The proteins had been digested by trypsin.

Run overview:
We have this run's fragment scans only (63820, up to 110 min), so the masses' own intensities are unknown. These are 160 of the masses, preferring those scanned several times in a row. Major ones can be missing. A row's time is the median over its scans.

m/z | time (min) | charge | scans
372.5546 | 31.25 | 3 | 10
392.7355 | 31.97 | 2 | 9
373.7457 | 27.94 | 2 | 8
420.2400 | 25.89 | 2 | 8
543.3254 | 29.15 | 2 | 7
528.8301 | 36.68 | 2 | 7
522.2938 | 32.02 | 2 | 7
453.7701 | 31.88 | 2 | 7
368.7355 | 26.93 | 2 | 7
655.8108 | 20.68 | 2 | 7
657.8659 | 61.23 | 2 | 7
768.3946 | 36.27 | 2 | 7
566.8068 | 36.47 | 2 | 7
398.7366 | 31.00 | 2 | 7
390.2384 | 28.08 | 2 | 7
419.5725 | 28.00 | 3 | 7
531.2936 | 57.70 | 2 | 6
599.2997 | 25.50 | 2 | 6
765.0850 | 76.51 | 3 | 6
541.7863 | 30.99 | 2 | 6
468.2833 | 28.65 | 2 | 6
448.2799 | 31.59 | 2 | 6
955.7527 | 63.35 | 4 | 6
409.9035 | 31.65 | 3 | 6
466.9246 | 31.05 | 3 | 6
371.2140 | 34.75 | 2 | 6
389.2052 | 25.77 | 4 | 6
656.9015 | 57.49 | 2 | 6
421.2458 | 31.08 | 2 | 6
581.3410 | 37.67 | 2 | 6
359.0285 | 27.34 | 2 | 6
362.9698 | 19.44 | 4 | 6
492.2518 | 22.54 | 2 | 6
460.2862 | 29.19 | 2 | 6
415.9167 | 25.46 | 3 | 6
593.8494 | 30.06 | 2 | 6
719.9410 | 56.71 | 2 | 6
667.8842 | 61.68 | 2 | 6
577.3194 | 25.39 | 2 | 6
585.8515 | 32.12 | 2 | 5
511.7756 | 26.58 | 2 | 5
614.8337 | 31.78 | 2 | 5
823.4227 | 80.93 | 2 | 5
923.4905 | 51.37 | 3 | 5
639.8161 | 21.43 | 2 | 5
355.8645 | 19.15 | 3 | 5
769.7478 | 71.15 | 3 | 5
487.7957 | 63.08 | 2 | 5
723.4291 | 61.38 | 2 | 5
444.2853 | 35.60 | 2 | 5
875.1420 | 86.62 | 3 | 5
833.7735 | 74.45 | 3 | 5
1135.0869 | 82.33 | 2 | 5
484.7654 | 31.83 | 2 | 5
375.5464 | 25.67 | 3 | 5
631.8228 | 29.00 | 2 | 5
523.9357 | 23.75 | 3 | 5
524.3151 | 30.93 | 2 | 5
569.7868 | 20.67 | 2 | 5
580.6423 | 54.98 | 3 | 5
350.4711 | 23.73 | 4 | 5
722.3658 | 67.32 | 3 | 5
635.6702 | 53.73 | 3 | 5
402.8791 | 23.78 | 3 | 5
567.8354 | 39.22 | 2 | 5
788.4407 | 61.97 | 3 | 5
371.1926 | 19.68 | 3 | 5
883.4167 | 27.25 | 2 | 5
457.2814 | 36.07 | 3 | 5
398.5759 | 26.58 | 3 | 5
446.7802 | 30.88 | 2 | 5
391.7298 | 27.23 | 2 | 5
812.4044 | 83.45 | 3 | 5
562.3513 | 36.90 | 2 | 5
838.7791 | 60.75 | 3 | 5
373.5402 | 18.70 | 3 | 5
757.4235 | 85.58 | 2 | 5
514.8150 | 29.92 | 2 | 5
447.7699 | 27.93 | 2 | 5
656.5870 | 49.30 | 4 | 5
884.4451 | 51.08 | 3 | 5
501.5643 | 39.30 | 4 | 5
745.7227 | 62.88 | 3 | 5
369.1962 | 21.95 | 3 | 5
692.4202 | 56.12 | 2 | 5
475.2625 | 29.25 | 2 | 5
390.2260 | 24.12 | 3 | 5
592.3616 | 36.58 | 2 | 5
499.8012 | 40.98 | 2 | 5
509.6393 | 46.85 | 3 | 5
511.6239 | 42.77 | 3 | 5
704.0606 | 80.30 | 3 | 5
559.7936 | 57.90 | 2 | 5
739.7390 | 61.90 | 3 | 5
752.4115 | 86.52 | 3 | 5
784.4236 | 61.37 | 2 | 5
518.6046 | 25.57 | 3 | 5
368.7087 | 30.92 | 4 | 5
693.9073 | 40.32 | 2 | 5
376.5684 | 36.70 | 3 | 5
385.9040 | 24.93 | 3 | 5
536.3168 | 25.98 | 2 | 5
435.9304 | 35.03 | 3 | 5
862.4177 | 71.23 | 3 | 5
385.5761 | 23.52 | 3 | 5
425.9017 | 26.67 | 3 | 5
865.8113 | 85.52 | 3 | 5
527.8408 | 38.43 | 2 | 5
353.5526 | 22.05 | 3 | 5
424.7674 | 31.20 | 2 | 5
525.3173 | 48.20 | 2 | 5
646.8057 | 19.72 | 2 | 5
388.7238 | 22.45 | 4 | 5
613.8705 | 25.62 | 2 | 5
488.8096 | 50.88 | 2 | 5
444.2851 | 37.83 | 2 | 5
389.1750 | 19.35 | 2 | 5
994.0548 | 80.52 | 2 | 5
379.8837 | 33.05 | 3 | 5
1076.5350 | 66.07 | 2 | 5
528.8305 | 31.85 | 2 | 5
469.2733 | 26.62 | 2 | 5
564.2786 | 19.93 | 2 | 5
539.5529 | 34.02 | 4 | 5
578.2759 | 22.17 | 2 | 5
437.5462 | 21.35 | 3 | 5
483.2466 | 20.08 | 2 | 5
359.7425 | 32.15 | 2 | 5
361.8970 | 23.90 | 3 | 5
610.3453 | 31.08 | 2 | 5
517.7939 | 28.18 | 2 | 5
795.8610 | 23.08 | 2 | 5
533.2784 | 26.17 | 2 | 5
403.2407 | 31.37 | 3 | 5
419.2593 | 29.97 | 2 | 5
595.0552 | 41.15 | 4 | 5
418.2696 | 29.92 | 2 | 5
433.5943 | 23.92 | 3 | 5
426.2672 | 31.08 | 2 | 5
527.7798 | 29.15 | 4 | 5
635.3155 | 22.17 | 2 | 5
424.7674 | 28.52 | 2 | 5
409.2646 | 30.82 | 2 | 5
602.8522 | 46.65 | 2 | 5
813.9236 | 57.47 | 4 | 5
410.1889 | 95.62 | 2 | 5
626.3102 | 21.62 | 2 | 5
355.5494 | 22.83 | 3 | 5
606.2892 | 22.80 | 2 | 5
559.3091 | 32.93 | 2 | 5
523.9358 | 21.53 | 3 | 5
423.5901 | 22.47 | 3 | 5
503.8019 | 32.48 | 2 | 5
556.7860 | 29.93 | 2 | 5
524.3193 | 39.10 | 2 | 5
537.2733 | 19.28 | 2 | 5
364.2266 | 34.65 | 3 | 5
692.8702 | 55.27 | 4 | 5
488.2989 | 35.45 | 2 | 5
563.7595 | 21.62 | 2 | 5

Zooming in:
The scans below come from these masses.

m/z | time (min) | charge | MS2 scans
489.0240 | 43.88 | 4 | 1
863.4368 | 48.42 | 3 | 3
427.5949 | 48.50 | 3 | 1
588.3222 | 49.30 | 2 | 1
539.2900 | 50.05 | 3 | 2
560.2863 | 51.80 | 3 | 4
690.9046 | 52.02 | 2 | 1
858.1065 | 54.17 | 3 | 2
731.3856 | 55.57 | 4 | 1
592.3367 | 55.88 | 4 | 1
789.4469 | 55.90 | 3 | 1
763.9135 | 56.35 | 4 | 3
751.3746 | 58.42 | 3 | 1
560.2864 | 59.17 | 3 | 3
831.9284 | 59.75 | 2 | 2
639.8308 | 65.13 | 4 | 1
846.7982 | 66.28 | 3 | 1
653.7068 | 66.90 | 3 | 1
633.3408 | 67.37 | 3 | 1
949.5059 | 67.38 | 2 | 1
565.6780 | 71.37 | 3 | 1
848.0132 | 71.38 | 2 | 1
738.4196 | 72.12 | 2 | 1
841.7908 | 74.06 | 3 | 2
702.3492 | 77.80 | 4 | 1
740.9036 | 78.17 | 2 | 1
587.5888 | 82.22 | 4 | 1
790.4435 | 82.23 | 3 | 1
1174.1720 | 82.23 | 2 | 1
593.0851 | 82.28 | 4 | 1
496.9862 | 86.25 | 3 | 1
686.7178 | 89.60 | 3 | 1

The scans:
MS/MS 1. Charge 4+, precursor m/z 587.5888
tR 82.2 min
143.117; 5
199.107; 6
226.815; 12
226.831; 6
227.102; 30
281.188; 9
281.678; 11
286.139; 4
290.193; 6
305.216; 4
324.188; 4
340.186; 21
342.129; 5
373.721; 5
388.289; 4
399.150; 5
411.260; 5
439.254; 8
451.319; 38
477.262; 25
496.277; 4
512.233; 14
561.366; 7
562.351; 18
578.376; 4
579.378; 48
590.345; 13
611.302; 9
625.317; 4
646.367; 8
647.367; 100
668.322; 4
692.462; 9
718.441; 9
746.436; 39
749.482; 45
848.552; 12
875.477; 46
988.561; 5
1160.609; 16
Sequences that fit:
  [+304.2071]-GDLGVEIGDPELVGIQK[+304.2071], probability 0.99
Peak identities: 451.319 -> y1, 579.378 -> y2, 290.193 -> y2^2, 692.462 -> y3, 749.482 -> y4, 848.552 -> y5, 477.262 -> b2, 590.345 -> b3, 647.367 -> b4, 746.436 -> b5, 875.477 -> b6, 988.561 -> b7, 1160.609 -> b9, 561.366 -> y2-18, 281.678 -> y2-17^2, 562.351 -> a3, 718.441 -> a5, 199.107 -> PE-28 internal, 227.102 -> PE internal, 286.139 -> DLG internal, 340.186 -> PEL internal, 342.129 -> DPE internal, 399.150 -> GDPE internal, 439.254 -> PELV internal, 496.277 -> PELVG internal, 305.216 -> tag ion

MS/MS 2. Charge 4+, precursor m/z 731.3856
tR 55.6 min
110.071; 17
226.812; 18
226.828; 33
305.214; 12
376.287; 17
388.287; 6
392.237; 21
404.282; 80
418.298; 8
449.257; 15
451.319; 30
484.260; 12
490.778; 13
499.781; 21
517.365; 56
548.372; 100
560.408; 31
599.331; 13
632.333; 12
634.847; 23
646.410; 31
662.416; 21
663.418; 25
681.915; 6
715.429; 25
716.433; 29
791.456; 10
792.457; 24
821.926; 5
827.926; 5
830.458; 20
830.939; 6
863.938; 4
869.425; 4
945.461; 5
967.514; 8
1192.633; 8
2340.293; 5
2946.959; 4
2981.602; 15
Sequences that fit:
  [+304.2071]-IVEHNTAQAIYDAPQHDYTK[+304.2071], probability 0.99
Peak identities: 451.319 -> y1, 715.429 -> y3, 830.458 -> y4, 967.514 -> y5, 484.260 -> y5^2, 1192.633 -> y7, 632.333 -> y8^2, 827.926 -> y11^2, 418.298 -> b1, 517.365 -> b2, 646.410 -> b3, 392.237 -> b4^2, 449.257 -> b5^2, 499.781 -> b6^2, 599.331 -> b8^2, 634.847 -> b9^2, 490.778 -> b6-18^2, 821.926 -> b12-17^2, 110.071 -> H immonium, 305.214 -> tag ion

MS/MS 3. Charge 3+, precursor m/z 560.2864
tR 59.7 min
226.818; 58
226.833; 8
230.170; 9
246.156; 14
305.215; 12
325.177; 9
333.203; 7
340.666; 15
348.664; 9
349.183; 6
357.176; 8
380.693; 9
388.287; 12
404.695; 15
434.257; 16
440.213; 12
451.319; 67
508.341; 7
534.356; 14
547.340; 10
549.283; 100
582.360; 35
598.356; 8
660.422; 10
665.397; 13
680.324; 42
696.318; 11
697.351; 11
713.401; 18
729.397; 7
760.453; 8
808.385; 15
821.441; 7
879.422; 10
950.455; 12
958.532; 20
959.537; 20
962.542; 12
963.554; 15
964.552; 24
Sequences that fit:
  [+304.2071]-EDMQAAM[+15.9949]MK[+304.2071], probability 0.80
  [+304.2071]-EDMQAAMM[+15.9949]K[+304.2071], probability 0.20
These differ only in where the modification sits.
Peak identities under the best match: 451.319 -> y1, 582.360 -> y2, 729.397 -> y3, 434.257 -> b1, 549.283 -> b2, 680.324 -> b3, 808.385 -> b4, 879.422 -> b5, 950.455 -> b6, 665.397 -> y3-64, 305.215 -> tag ion

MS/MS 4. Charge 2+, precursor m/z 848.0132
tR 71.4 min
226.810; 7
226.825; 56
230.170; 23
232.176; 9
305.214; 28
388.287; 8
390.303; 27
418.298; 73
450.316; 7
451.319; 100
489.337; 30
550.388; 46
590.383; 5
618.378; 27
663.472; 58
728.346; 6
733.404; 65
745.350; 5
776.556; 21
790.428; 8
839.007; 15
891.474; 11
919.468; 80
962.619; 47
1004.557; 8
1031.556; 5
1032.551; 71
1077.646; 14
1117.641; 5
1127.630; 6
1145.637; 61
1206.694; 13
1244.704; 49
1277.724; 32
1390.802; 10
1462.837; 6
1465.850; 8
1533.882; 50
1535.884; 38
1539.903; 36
Sequences that fit:
  [+304.2071]-IAEDGEILVK[+304.2071], probability 0.99
Peak identities: 451.319 -> y1, 550.388 -> y2, 663.472 -> y3, 776.556 -> y4, 962.619 -> y6, 1077.646 -> y7, 1206.694 -> y8, 1277.724 -> y9, 418.298 -> b1, 489.337 -> b2, 618.378 -> b3, 733.404 -> b4, 790.428 -> b5, 919.468 -> b6, 1032.551 -> b7, 1145.637 -> b8, 1244.704 -> b9, 1127.630 -> b8-18, 390.303 -> a1, 590.383 -> a3, 891.474 -> a6, 1004.557 -> a7, 1117.641 -> a8, 839.007 -> prec-18^2, 305.214 -> tag ion

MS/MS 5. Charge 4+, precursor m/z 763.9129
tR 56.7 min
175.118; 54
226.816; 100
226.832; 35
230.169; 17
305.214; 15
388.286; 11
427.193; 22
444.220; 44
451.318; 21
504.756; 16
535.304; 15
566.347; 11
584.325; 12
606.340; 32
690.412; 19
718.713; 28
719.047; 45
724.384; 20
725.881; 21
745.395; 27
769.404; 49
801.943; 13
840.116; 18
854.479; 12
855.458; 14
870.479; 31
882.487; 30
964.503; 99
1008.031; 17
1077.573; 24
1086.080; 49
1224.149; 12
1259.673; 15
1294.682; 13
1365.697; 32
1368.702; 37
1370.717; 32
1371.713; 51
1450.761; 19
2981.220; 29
Sequences that fit:
  [+304.2071]-TEAYIPPREQIPGEQYK[+304.2071]PGDR, probability 0.90
Peak identities: 175.118 -> y1, 444.220 -> y4, 584.325 -> y7^2, 1450.761 -> y10, 725.881 -> y10^2, 1086.080 -> y16^2, 724.384 -> y16^3, 1224.149 -> y18^2, 1259.673 -> y19^2, 840.116 -> y19^3, 535.304 -> b2, 606.340 -> b3, 769.404 -> b4, 882.487 -> b5, 745.395 -> b10^2, 801.943 -> b11^2, 870.479 -> b17^3, 427.193 -> y4-17, 1077.573 -> y16-17^2, 305.214 -> tag ion

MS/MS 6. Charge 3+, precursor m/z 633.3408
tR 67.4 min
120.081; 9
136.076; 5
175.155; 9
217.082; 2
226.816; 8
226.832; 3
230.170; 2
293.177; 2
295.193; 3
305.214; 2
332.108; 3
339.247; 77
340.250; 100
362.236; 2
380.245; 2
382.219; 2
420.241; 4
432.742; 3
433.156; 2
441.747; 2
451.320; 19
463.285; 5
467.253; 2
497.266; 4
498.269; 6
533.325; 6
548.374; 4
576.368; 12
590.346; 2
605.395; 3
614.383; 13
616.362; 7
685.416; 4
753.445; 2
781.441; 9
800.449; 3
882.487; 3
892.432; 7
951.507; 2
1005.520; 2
Sequences that fit:
  [+304.2071]-DLTFTSEDAYK[+304.2071], probability 0.99
Peak identities: 451.320 -> y1, 614.383 -> y2, 685.416 -> y3, 800.449 -> y4, 420.241 -> b1, 533.325 -> b2, 781.441 -> b4, 882.487 -> b5, 616.362 -> b3-18, 951.507 -> b6-18, 753.445 -> a4, 332.108 -> SED internal, 433.156 -> TSED internal, 120.081 -> F immonium, 136.076 -> Y immonium, 305.214 -> tag ion

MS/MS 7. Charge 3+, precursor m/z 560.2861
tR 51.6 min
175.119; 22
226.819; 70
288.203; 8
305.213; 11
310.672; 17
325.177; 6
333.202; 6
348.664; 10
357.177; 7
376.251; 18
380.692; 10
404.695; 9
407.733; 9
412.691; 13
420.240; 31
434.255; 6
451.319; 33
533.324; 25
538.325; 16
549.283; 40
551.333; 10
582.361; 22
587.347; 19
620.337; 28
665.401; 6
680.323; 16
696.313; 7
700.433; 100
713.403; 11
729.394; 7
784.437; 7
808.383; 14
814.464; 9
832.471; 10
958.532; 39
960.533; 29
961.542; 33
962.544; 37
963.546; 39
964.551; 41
Sequences that fit:
  [+304.2071]-EDMQAAM[+15.9949]MK[+304.2071], probability 0.75
  [+304.2071]-EDM[+15.9949]QAAMMK[+304.2071], probability 0.20
These differ only in where the modification sits.
Peak identities under the best match: 451.319 -> y1, 582.361 -> y2, 729.394 -> y3, 434.255 -> b1, 549.283 -> b2, 680.323 -> b3, 808.383 -> b4, 665.401 -> y3-64, 305.213 -> tag ion

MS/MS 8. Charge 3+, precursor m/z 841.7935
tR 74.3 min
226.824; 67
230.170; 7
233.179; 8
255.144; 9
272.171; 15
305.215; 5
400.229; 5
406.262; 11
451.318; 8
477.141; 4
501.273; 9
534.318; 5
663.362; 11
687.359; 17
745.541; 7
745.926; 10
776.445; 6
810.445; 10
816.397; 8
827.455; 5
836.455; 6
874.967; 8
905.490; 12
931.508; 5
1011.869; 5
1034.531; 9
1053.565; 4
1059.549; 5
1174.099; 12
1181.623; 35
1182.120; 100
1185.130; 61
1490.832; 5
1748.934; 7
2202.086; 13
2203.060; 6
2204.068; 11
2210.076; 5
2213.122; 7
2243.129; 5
Sequences that fit:
  [+304.2071]-TQQ[+0.9840]IEELQK[+304.2071]EWTQPR, probability 0.95
Peak identities: 272.171 -> y2, 400.229 -> y3, 501.273 -> y4, 687.359 -> y5, 816.397 -> y6, 1059.549 -> y14^2, 406.262 -> b1, 534.318 -> b2, 663.362 -> b3, 776.445 -> b4, 905.490 -> b5, 1034.531 -> b6, 255.144 -> y2-17, 1053.565 -> b12-18^2, 305.215 -> tag ion

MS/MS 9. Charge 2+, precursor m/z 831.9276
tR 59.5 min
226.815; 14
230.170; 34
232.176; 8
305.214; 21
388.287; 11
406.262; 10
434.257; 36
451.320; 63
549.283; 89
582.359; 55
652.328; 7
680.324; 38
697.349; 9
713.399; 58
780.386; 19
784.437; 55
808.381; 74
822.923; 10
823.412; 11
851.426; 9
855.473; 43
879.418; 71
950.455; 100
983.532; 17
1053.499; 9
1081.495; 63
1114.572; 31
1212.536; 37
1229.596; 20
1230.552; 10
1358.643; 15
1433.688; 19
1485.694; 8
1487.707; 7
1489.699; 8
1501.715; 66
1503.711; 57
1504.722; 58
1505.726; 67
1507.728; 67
Sequences that fit:
  [+304.2071]-EDMQAAMMK[+304.2071], probability 0.99
Peak identities: 451.320 -> y1, 582.359 -> y2, 713.399 -> y3, 784.437 -> y4, 855.473 -> y5, 983.532 -> y6, 1114.572 -> y7, 1229.596 -> y8, 434.257 -> b1, 549.283 -> b2, 680.324 -> b3, 808.381 -> b4, 879.418 -> b5, 950.455 -> b6, 1081.495 -> b7, 1212.536 -> b8, 406.262 -> a1, 652.328 -> a3, 780.386 -> a4, 851.426 -> a5, 1053.499 -> a7, 822.923 -> prec-18^2, 823.412 -> prec-17^2, 305.214 -> tag ion

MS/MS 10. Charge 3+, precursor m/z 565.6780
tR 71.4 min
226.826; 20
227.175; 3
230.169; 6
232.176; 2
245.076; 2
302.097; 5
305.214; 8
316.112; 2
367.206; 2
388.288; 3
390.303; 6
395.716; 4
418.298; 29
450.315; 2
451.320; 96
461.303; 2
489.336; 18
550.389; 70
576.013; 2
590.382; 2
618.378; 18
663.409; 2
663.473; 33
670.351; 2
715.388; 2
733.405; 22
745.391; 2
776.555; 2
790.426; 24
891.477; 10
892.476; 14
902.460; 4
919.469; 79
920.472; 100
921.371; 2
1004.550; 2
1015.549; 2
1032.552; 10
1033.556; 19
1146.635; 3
Same neutral mass as scan 4, at another charge and at about the same time. The peaks in common include that scan's b4, b5, b6, b7, y1, y2, y3 and y4.
Sequences that fit:
  [+304.2071]-IAEDGEILVK[+304.2071], probability 0.99
Peak identities: 451.320 -> y1, 550.389 -> y2, 663.473 -> y3, 776.555 -> y4, 418.298 -> b1, 489.336 -> b2, 618.378 -> b3, 733.405 -> b4, 790.426 -> b5, 919.469 -> b6, 1032.552 -> b7, 715.388 -> b4-18, 390.303 -> a1, 590.382 -> a3, 891.477 -> a6, 227.175 -> IL internal, 245.076 -> ED internal, 302.097 -> EDG internal, 316.112 -> AED internal, 305.214 -> tag ion

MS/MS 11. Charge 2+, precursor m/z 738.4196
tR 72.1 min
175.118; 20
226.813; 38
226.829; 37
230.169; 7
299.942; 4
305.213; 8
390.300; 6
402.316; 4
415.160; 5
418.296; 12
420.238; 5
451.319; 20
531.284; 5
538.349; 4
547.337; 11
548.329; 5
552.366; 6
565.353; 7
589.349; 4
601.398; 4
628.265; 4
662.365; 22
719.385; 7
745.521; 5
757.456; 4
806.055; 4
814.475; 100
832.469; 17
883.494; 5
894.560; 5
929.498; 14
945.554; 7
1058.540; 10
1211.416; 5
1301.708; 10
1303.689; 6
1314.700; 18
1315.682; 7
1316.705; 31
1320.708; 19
Sequences that fit:
  [+304.2071]-IEN[+0.9840]GLLQIDR, probability 0.99
Peak identities: 175.118 -> y1, 531.284 -> y4, 757.456 -> y6, 814.475 -> y7, 929.498 -> y8, 1058.540 -> y9, 418.296 -> b1, 547.337 -> b2, 662.365 -> b3, 719.385 -> b4, 832.469 -> b5, 945.554 -> b6, 1301.708 -> b9, 390.300 -> a1, 305.213 -> tag ion

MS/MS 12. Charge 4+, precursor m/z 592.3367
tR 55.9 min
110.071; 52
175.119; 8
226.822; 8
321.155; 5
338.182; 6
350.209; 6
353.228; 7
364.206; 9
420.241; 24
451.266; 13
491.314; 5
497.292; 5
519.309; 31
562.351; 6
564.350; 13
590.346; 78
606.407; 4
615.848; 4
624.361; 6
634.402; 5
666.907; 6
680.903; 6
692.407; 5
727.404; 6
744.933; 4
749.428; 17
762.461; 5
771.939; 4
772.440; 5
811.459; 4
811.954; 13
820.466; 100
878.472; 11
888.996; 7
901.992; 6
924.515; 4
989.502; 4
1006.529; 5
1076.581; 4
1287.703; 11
Sequences that fit:
  [+304.2071]-DVAHPVRPAIQEGQILYR, probability 0.99
Peak identities: 175.119 -> y1, 338.182 -> y2, 451.266 -> y3, 564.350 -> y4, 692.407 -> y5, 749.428 -> y6, 878.472 -> y7, 1006.529 -> y8, 1287.703 -> y11, 771.939 -> y13^2, 820.466 -> y14^2, 888.996 -> y15^2, 924.515 -> y16^2, 420.241 -> b1, 519.309 -> b2, 590.346 -> b3, 727.404 -> b4, 364.206 -> b4^2, 624.361 -> b9^2, 680.903 -> b10^2, 744.933 -> b11^2, 901.992 -> b14^2, 321.155 -> y2-17, 989.502 -> y8-17, 811.459 -> y14-18^2, 811.954 -> y14-17^2, 615.848 -> b9-17^2, 491.314 -> a2, 562.351 -> a3, 353.228 -> PVR internal, 634.402 -> PVRPAI internal, 110.071 -> H immonium, 772.440 -> y13^2+i

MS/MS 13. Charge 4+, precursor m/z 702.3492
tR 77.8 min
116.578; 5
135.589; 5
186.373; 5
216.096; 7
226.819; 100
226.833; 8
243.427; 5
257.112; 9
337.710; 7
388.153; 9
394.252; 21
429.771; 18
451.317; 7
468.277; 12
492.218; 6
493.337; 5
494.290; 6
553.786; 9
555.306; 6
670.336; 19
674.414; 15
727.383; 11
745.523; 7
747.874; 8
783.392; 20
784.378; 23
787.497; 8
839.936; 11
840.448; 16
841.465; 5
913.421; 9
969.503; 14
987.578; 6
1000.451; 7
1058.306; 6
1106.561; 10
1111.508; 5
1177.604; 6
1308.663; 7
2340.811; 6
Sequences that fit:
  [+304.2071]-YSDNESQLASVMAHEISHVTQR, probability 0.99
Peak identities: 727.383 -> y6, 969.503 -> y8, 1106.561 -> y9, 553.786 -> y9^2, 1177.604 -> y10, 747.874 -> y13^2, 783.392 -> y14^2, 839.936 -> y15^2, 468.277 -> b1, 555.306 -> b2, 670.336 -> b3, 784.378 -> b4, 913.421 -> b5, 1000.451 -> b6

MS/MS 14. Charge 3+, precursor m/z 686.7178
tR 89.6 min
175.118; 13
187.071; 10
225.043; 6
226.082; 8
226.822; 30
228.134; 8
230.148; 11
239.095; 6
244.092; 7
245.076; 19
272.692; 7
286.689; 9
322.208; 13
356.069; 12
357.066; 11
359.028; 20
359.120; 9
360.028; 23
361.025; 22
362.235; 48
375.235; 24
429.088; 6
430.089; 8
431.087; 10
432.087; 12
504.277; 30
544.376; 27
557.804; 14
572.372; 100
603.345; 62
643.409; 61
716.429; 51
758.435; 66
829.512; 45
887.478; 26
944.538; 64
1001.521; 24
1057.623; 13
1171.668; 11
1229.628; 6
Sequences that fit:
  [+304.2071]-GPIADENLDLLVESLR, probability 0.99
Peak identities: 175.118 -> y1, 375.235 -> y3, 504.277 -> y4, 603.345 -> y5, 716.429 -> y6, 829.512 -> y7, 944.538 -> y8, 1057.623 -> y9, 1171.668 -> y10, 362.235 -> b1, 572.372 -> b3, 643.409 -> b4, 758.435 -> b5, 887.478 -> b6, 1001.521 -> b7, 1229.628 -> b9, 544.376 -> a3, 187.071 -> AD internal, 226.082 -> EN-18 internal, 228.134 -> NL internal, 244.092 -> EN internal, 245.076 -> DE internal, 359.120 -> DEN internal

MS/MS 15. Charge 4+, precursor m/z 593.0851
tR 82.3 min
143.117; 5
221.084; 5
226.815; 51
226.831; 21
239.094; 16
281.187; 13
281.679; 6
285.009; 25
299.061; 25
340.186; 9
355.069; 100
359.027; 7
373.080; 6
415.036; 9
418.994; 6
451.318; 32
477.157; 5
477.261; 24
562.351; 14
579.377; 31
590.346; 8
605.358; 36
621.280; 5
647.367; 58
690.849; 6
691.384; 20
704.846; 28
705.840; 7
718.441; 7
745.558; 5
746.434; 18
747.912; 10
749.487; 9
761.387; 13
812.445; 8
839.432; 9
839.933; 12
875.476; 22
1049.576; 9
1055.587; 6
Relative to scan 1, the neutral mass is about 21.99 Da heavier. Recurring here: scan 1's b2, b3, b4, b5, b6, y1, y2 and y4.
Sequences that fit:
  [+304.2071]-GDLGVEIGDPELVGIQK[+304.2071] and a sodium ion in place of a proton (+21.982 Da), position not fixed by the fragments, probability 0.90
Peak identities: 451.318 -> y1, 579.377 -> y2, 749.487 -> y4, 605.358 -> y8^2, 691.384 -> y10^2, 812.445 -> y12^2, 477.261 -> b2, 590.346 -> b3, 647.367 -> b4, 746.434 -> b5, 875.476 -> b6, 281.679 -> y2-17^2, 562.351 -> a3, 718.441 -> a5

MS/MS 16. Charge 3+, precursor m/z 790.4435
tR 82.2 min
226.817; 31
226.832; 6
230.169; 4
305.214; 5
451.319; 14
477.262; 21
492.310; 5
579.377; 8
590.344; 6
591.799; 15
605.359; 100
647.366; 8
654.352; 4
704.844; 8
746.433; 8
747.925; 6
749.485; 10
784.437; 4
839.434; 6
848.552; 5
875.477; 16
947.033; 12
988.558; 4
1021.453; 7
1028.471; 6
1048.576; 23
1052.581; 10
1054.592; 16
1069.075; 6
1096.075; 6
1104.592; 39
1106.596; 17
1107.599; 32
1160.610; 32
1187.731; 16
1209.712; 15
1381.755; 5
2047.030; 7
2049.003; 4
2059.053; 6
The same neutral mass as scan 15, at another charge and at about the same time. Shared peaks include that scan's b3, b4, b5, b6, y1, y2, y4 and y8^2.
Sequences that fit:
  [+304.2071]-GDLGVEIGDPELVGIQK[+304.2071], carrying a sodium ion in place of a proton (+21.982 Da) at an undetermined site, probability 0.90
Peak identities: 451.319 -> y1, 579.377 -> y2, 749.485 -> y4, 848.552 -> y5, 1209.712 -> y8, 605.359 -> y8^2, 1381.755 -> y10, 747.925 -> y11^2, 947.033 -> y15^2, 477.262 -> b2, 590.344 -> b3, 647.366 -> b4, 746.433 -> b5, 875.477 -> b6, 988.558 -> b7, 1160.610 -> b9, 654.352 -> y9-17^2, 784.437 -> prec-18^3, 305.214 -> tag ion

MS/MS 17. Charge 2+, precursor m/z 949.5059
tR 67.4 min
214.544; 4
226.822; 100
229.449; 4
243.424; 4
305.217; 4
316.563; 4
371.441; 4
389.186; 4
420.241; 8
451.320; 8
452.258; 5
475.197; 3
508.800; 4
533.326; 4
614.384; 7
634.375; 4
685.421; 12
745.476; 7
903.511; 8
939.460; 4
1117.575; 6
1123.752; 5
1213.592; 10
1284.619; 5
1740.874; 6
Same neutral mass as scan 6, at another charge and at about the same time. Recurring here: that scan's b1, b2, y1, y2 and y3.
Sequences that fit:
  [+304.2071]-DLTFTSEDAYK[+304.2071], probability 0.99
Peak identities: 451.320 -> y1, 614.384 -> y2, 685.421 -> y3, 1117.575 -> y7, 420.241 -> b1, 533.326 -> b2, 634.375 -> b3, 1213.592 -> b8, 1284.619 -> b9, 305.217 -> tag ion

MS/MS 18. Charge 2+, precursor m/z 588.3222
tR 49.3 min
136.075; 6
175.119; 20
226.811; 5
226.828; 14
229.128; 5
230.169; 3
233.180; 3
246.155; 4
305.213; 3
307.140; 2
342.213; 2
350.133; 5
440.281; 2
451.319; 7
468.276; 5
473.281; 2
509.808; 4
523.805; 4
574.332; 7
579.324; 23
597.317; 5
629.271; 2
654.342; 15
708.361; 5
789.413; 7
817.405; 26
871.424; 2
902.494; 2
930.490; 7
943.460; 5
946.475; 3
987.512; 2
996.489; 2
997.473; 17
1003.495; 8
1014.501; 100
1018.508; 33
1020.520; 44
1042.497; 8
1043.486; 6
Sequences that fit:
  [+304.2071]-YEGYIAR, probability 0.99
Peak identities: 175.119 -> y1, 246.155 -> y2, 579.324 -> y5, 708.361 -> y6, 468.276 -> b1, 597.317 -> b2, 654.342 -> b3, 817.405 -> b4, 930.490 -> b5, 229.128 -> y2-17, 342.213 -> y3-17, 440.281 -> a1, 789.413 -> a4, 902.494 -> a5, 350.133 -> EGY internal, 136.075 -> Y immonium, 305.213 -> tag ion

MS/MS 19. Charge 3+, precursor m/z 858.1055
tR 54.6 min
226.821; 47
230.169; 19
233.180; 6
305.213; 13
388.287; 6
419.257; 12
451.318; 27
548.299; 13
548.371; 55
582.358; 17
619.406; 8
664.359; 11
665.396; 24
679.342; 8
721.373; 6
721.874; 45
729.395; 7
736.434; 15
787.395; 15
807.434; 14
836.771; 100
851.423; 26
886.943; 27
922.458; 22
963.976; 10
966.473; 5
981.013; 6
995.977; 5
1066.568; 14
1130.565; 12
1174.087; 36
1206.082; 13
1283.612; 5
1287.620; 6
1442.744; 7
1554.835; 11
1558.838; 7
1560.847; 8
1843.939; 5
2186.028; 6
Sequences that fit:
  [+304.2071]-NEMSK[+304.2071]EDMQAAM[+15.9949]MK[+304.2071], probability 0.99
Peak identities: 451.318 -> y1, 582.358 -> y2, 729.395 -> y3, 1130.565 -> y7, 419.257 -> b1, 548.299 -> b2, 679.342 -> b3, 664.359 -> b6^2, 1442.744 -> b7, 721.874 -> b7^2, 787.395 -> b8^2, 851.423 -> b9^2, 886.943 -> b10^2, 922.458 -> b11^2, 995.977 -> b12^2, 665.396 -> y3-64, 736.434 -> y4-64, 1066.568 -> y7-64, 836.771 -> prec-64^3, 305.213 -> tag ion

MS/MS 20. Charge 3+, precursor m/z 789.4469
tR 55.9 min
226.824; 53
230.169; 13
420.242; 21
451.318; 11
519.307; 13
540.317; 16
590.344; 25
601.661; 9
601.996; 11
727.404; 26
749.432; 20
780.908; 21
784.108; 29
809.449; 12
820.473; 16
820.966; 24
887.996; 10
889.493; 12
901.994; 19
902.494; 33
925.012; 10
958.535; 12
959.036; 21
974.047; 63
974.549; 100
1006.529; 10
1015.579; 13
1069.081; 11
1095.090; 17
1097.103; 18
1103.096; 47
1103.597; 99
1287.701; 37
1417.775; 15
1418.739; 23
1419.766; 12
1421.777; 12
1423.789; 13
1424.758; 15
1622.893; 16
Same neutral mass as scan 12, in a different charge state and at about the same time. Recurring here: scan 12's b2, b3, b4, b14^2, y6, y8, y11 and y14^2.
Sequences that fit:
  [+304.2071]-DVAHPVRPAIQEGQILYR, probability 0.99
Peak identities: 749.432 -> y6, 1006.529 -> y8, 1287.701 -> y11, 820.473 -> y14^2, 974.047 -> y17^2, 420.242 -> b1, 519.307 -> b2, 590.344 -> b3, 727.404 -> b4, 540.317 -> b7^2, 809.449 -> b12^2, 901.994 -> b14^2, 958.535 -> b15^2, 1622.893 -> y14-17, 902.494 -> b14^2+i, 959.036 -> b15^2+i, 974.549 -> y17^2+i

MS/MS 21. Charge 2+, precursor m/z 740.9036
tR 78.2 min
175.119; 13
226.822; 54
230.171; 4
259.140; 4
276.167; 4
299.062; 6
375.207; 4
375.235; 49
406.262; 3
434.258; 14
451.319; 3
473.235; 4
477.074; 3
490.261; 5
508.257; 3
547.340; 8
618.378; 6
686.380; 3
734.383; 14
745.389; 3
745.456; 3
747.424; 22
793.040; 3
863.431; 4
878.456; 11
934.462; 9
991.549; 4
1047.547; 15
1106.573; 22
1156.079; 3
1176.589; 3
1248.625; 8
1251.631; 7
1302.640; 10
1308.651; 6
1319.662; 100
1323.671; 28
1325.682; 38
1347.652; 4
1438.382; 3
Sequences that fit:
  [+304.2071]-EIAEMLDVTR, probability 0.99
Peak identities: 175.119 -> y1, 276.167 -> y2, 375.235 -> y3, 490.261 -> y4, 734.383 -> y6, 863.431 -> y7, 934.462 -> y8, 1047.547 -> y9, 434.258 -> b1, 547.340 -> b2, 618.378 -> b3, 747.424 -> b4, 878.456 -> b5, 991.549 -> b6, 1106.573 -> b7, 259.140 -> y2-17, 473.235 -> y4-17, 406.262 -> a1

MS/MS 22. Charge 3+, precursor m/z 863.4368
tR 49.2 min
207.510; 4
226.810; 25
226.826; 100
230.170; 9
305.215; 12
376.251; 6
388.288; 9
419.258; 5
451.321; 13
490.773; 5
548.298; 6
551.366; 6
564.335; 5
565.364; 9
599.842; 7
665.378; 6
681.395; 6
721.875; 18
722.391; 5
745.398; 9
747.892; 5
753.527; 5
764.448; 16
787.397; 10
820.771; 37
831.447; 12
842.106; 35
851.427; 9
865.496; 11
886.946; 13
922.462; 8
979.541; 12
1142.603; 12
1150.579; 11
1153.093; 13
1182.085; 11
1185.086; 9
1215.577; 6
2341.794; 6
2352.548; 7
Against scan 19, the neutral mass is about 15.99 Da heavier. Shared peaks include that scan's b1, b2, b7^2, b8^2, b9^2, b10^2, b11^2 and y1. Shifted by that mass: that scan's y3 to 745.398.
Sequences that fit:
  [+304.2071]-NEMSK[+304.2071]EDMQAAM[+15.9949]M[+15.9949]K[+304.2071], probability 0.99
Peak identities: 451.321 -> y1, 745.398 -> y3, 419.258 -> b1, 548.298 -> b2, 599.842 -> b5^2, 721.875 -> b7^2, 787.397 -> b8^2, 851.427 -> b9^2, 886.946 -> b10^2, 922.462 -> b11^2, 681.395 -> y3-64, 842.106 -> prec-64^3, 305.215 -> tag ion

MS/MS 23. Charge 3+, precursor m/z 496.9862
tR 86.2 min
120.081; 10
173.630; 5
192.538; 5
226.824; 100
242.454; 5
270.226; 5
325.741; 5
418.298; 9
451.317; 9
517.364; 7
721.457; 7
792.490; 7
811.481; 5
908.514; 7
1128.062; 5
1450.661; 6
Sequences that fit:
  [+304.2071]-IVFGAFVK[+304.2071], probability 0.99
Peak identities: 451.317 -> y1, 418.298 -> b1, 517.364 -> b2, 721.457 -> b4, 792.490 -> b5, 120.081 -> F immonium

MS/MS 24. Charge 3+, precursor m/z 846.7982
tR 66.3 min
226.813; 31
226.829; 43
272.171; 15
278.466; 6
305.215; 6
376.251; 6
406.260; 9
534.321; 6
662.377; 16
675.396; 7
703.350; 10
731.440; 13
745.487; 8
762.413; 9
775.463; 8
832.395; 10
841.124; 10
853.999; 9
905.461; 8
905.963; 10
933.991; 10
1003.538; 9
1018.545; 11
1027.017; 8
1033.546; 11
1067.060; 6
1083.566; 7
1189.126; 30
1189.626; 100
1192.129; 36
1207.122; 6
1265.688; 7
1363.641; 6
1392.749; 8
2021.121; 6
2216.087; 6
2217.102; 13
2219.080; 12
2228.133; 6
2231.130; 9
Relative to scan 8, the neutral mass is about 15.01 Da heavier. The peaks in common include scan 8's b1, b2 and y2. Shifted by that mass, divided by the ion's charge: scan 8's y14^2 to 1067.060.
Sequences that fit:
  [+304.2071]-TQQIEELQK[+304.2071]EW[+15.9949]TQPR, probability 0.70
  something else, probability 0.30
Peak identities: 272.171 -> y2, 703.350 -> y5, 832.395 -> y6, 1392.749 -> y8, 1067.060 -> y14^2, 406.260 -> b1, 534.321 -> b2, 662.377 -> b3, 775.463 -> b4, 1033.546 -> b6, 853.999 -> b9^2, 841.124 -> prec-17^3, 305.215 -> tag ion

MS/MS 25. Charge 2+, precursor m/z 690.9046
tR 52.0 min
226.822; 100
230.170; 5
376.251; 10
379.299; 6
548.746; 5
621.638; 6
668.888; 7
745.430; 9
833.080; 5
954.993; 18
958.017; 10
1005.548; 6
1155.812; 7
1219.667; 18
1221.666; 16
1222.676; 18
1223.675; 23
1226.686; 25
Sequences that fit: none found

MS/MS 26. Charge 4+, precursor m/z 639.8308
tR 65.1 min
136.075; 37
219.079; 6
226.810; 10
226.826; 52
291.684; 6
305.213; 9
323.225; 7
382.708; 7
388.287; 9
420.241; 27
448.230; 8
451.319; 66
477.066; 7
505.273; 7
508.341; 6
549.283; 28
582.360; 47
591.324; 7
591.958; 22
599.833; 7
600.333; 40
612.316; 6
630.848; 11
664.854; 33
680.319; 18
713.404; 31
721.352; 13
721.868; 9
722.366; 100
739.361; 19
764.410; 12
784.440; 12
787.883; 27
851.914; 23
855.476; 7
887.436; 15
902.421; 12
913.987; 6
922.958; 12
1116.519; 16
Against scan 19, the neutral mass is about 16.00 Da lighter. The peaks in common include that scan's b7^2, y1 and y2. Shifted by that mass: scan 19's y3 to 713.404.
Sequences that fit:
  [+304.2071]-NEMSK[+304.2071]EDMQAAMMK[+304.2071], probability 0.99
Peak identities: 451.319 -> y1, 582.360 -> y2, 291.684 -> y2^2, 713.404 -> y3, 784.440 -> y4, 855.476 -> y5, 599.833 -> b5^2, 721.868 -> b7^2, 549.283 -> y7-17^2, 591.324 -> b5-17^2, 764.410 -> SK[+304.2071]ED internal, 305.213 -> tag ion

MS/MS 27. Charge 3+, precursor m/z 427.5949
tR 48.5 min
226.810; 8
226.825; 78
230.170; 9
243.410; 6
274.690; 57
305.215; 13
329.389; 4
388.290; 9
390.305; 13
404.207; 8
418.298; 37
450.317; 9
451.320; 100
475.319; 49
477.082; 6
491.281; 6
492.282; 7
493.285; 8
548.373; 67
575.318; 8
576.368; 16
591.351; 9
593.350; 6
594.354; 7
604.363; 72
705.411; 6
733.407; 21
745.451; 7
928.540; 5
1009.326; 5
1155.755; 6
Sequences that fit: unassigned

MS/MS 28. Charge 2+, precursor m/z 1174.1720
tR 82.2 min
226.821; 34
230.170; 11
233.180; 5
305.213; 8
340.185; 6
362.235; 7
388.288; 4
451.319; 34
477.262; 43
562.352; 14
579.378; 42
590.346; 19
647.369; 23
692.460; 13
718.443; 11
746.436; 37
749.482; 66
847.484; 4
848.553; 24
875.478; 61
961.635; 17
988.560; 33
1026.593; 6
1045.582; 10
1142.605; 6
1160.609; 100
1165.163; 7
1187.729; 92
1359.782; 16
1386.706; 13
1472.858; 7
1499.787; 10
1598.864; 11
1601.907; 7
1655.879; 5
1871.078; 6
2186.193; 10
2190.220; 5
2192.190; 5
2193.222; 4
Same neutral mass as scan 1, in a different charge state and at about the same time. Recurring here: that scan's b6, b7, b9, y1, y2, y3, y4 and y5.
Sequences that fit:
  [+304.2071]-GDLGVEIGDPELVGIQK[+304.2071], probability 0.99
Peak identities: 451.319 -> y1, 579.378 -> y2, 692.460 -> y3, 749.482 -> y4, 848.553 -> y5, 961.635 -> y6, 1187.729 -> y8, 1359.782 -> y10, 1472.858 -> y11, 1601.907 -> y12, 1871.078 -> y15, 362.235 -> b1, 477.262 -> b2, 590.346 -> b3, 647.369 -> b4, 746.436 -> b5, 875.478 -> b6, 988.560 -> b7, 1045.582 -> b8, 1160.609 -> b9, 1386.706 -> b11, 1499.787 -> b12, 1598.864 -> b13, 1655.879 -> b14, 1142.605 -> b9-18, 562.352 -> a3, 718.443 -> a5, 847.484 -> a6, 1165.163 -> prec-18^2, 340.185 -> PEL internal, 305.213 -> tag ion

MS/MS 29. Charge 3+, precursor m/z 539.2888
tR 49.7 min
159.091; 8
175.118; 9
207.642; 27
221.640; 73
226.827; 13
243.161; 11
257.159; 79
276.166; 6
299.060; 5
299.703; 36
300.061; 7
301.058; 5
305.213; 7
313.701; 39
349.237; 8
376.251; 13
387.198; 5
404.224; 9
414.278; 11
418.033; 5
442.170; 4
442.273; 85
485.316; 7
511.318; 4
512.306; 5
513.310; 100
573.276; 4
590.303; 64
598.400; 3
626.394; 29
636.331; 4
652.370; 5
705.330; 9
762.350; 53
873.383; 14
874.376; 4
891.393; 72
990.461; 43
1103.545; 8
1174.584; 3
Sequences that fit:
  [+304.2071]-HALVEGDWQTR, probability 0.99
Peak identities: 175.118 -> y1, 276.166 -> y2, 404.224 -> y3, 590.303 -> y4, 705.330 -> y5, 762.350 -> y6, 891.393 -> y7, 990.461 -> y8, 1103.545 -> y9, 1174.584 -> y10, 442.273 -> b1, 221.640 -> b1^2, 513.310 -> b2, 257.159 -> b2^2, 626.394 -> b3, 313.701 -> b3^2, 387.198 -> y3-17, 573.276 -> y4-17, 873.383 -> y7-18, 414.278 -> a1, 485.316 -> a2, 598.400 -> a3, 159.091 -> W immonium, 305.213 -> tag ion

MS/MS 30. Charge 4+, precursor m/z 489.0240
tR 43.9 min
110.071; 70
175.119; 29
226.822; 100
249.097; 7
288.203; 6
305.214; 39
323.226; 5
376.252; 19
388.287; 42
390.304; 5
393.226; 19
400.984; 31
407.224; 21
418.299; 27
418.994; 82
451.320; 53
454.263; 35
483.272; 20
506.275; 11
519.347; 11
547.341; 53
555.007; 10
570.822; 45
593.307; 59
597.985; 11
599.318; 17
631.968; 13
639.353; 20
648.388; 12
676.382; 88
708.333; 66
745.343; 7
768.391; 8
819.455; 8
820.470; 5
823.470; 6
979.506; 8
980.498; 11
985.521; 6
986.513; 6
Sequences that fit:
  [+304.2071]-LEEHK[+304.2071]DSVMTR, probability 0.99
Peak identities: 175.119 -> y1, 506.275 -> y4, 593.307 -> y5, 708.333 -> y6, 570.822 -> y7^2, 639.353 -> y8^2, 768.391 -> y10^2, 418.299 -> b1, 547.341 -> b2, 676.382 -> b3, 407.224 -> b4^2, 454.263 -> b6^3, 483.272 -> b7^3, 390.304 -> a1, 519.347 -> a2, 648.388 -> a3, 110.071 -> H immonium, 305.214 -> tag ion

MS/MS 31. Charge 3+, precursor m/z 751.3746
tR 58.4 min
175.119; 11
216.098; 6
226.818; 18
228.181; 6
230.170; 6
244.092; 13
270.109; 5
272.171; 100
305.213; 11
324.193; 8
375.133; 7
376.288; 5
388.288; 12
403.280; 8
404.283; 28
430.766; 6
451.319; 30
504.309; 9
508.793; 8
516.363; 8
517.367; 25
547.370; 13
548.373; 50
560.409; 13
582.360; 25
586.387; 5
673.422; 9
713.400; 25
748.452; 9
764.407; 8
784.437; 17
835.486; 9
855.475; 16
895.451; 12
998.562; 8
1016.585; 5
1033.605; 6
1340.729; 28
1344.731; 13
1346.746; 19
Compared with scan 26, this peptide measures about 304.19 Da lighter. Recurring here: scan 26's y1, y2, y3, y4 and y5.
Sequences that fit:
  NEMSK[+304.2071]EDMQAAMMK[+304.2071], probability 0.99
Peak identities: 451.319 -> y1, 582.360 -> y2, 713.400 -> y3, 784.437 -> y4, 855.475 -> y5, 244.092 -> b2, 375.133 -> b3, 216.098 -> a2, 764.407 -> SK[+304.2071]ED internal, 305.213 -> tag ion

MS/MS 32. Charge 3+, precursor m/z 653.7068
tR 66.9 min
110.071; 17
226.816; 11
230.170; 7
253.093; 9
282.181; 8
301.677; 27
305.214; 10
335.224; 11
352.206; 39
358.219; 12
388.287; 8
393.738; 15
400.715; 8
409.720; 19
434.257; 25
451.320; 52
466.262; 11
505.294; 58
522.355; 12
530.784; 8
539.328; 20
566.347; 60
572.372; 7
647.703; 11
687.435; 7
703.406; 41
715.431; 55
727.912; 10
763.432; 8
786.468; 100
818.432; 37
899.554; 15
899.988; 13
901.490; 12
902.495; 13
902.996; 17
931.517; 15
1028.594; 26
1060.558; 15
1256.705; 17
Sequences that fit:
  [+304.2071]-EAPLAIELDHDK[+304.2071], probability 0.99
Peak identities: 451.320 -> y1, 566.347 -> y2, 703.406 -> y3, 352.206 -> y3^2, 818.432 -> y4, 409.720 -> y4^2, 931.517 -> y5, 466.262 -> y5^2, 1060.558 -> y6, 530.784 -> y6^2, 727.912 -> y10^2, 763.432 -> y11^2, 434.257 -> b1, 505.294 -> b2, 715.431 -> b4, 786.468 -> b5, 899.554 -> b6, 1028.594 -> b7, 1256.705 -> b9, 400.715 -> y4-18^2, 687.435 -> a4, 647.703 -> prec-18^3, 253.093 -> DH internal, 282.181 -> APL internal, 110.071 -> H immonium, 305.214 -> tag ion

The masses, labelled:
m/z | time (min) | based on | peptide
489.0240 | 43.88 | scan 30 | [+304.2071]-LEEHK[+304.2071]DSVMTR
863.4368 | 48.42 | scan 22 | [+304.2071]-NEMSK[+304.2071]EDMQAAM[+15.9949]M[+15.9949]K[+304.2071]
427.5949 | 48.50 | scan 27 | unlabelled
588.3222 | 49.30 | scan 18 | [+304.2071]-YEGYIAR
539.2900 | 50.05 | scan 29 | [+304.2071]-HALVEGDWQTR
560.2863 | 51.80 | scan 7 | [+304.2071]-EDMQAAM[+15.9949]MK[+304.2071] (site uncertain)
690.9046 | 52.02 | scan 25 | unlabelled
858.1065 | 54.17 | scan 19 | [+304.2071]-NEMSK[+304.2071]EDMQAAM[+15.9949]MK[+304.2071]
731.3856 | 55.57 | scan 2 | [+304.2071]-IVEHNTAQAIYDAPQHDYTK[+304.2071]
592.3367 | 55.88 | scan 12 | [+304.2071]-DVAHPVRPAIQEGQILYR
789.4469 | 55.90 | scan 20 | [+304.2071]-DVAHPVRPAIQEGQILYR
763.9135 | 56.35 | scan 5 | [+304.2071]-TEAYIPPREQIPGEQYK[+304.2071]PGDR
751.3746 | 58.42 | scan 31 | NEMSK[+304.2071]EDMQAAMMK[+304.2071]
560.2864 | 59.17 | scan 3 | [+304.2071]-EDMQAAM[+15.9949]MK[+304.2071] (site uncertain)
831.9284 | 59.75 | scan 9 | [+304.2071]-EDMQAAMMK[+304.2071]
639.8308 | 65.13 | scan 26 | [+304.2071]-NEMSK[+304.2071]EDMQAAMMK[+304.2071]
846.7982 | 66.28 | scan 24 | [+304.2071]-TQQIEELQK[+304.2071]EW[+15.9949]TQPR (uncertain)
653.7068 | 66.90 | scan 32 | [+304.2071]-EAPLAIELDHDK[+304.2071]
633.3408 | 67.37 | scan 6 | [+304.2071]-DLTFTSEDAYK[+304.2071]
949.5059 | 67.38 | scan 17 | [+304.2071]-DLTFTSEDAYK[+304.2071]
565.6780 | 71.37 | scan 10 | [+304.2071]-IAEDGEILVK[+304.2071]
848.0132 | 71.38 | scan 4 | [+304.2071]-IAEDGEILVK[+304.2071]
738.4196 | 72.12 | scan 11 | [+304.2071]-IEN[+0.9840]GLLQIDR
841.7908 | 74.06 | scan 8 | [+304.2071]-TQQ[+0.9840]IEELQK[+304.2071]EWTQPR
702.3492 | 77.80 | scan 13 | [+304.2071]-YSDNESQLASVMAHEISHVTQR
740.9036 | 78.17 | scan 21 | [+304.2071]-EIAEMLDVTR
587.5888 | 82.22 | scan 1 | [+304.2071]-GDLGVEIGDPELVGIQK[+304.2071]
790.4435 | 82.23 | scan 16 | [+304.2071]-GDLGVEIGDPELVGIQK[+304.2071] with a sodium ion in place of a proton (+21.982 Da); the site is not settled
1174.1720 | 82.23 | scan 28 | [+304.2071]-GDLGVEIGDPELVGIQK[+304.2071]
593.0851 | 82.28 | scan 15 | [+304.2071]-GDLGVEIGDPELVGIQK[+304.2071] with a sodium ion in place of a proton (+21.982 Da); the site is not settled
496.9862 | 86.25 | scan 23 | [+304.2071]-IVFGAFVK[+304.2071]
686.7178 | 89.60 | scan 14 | [+304.2071]-GPIADENLDLLVESLR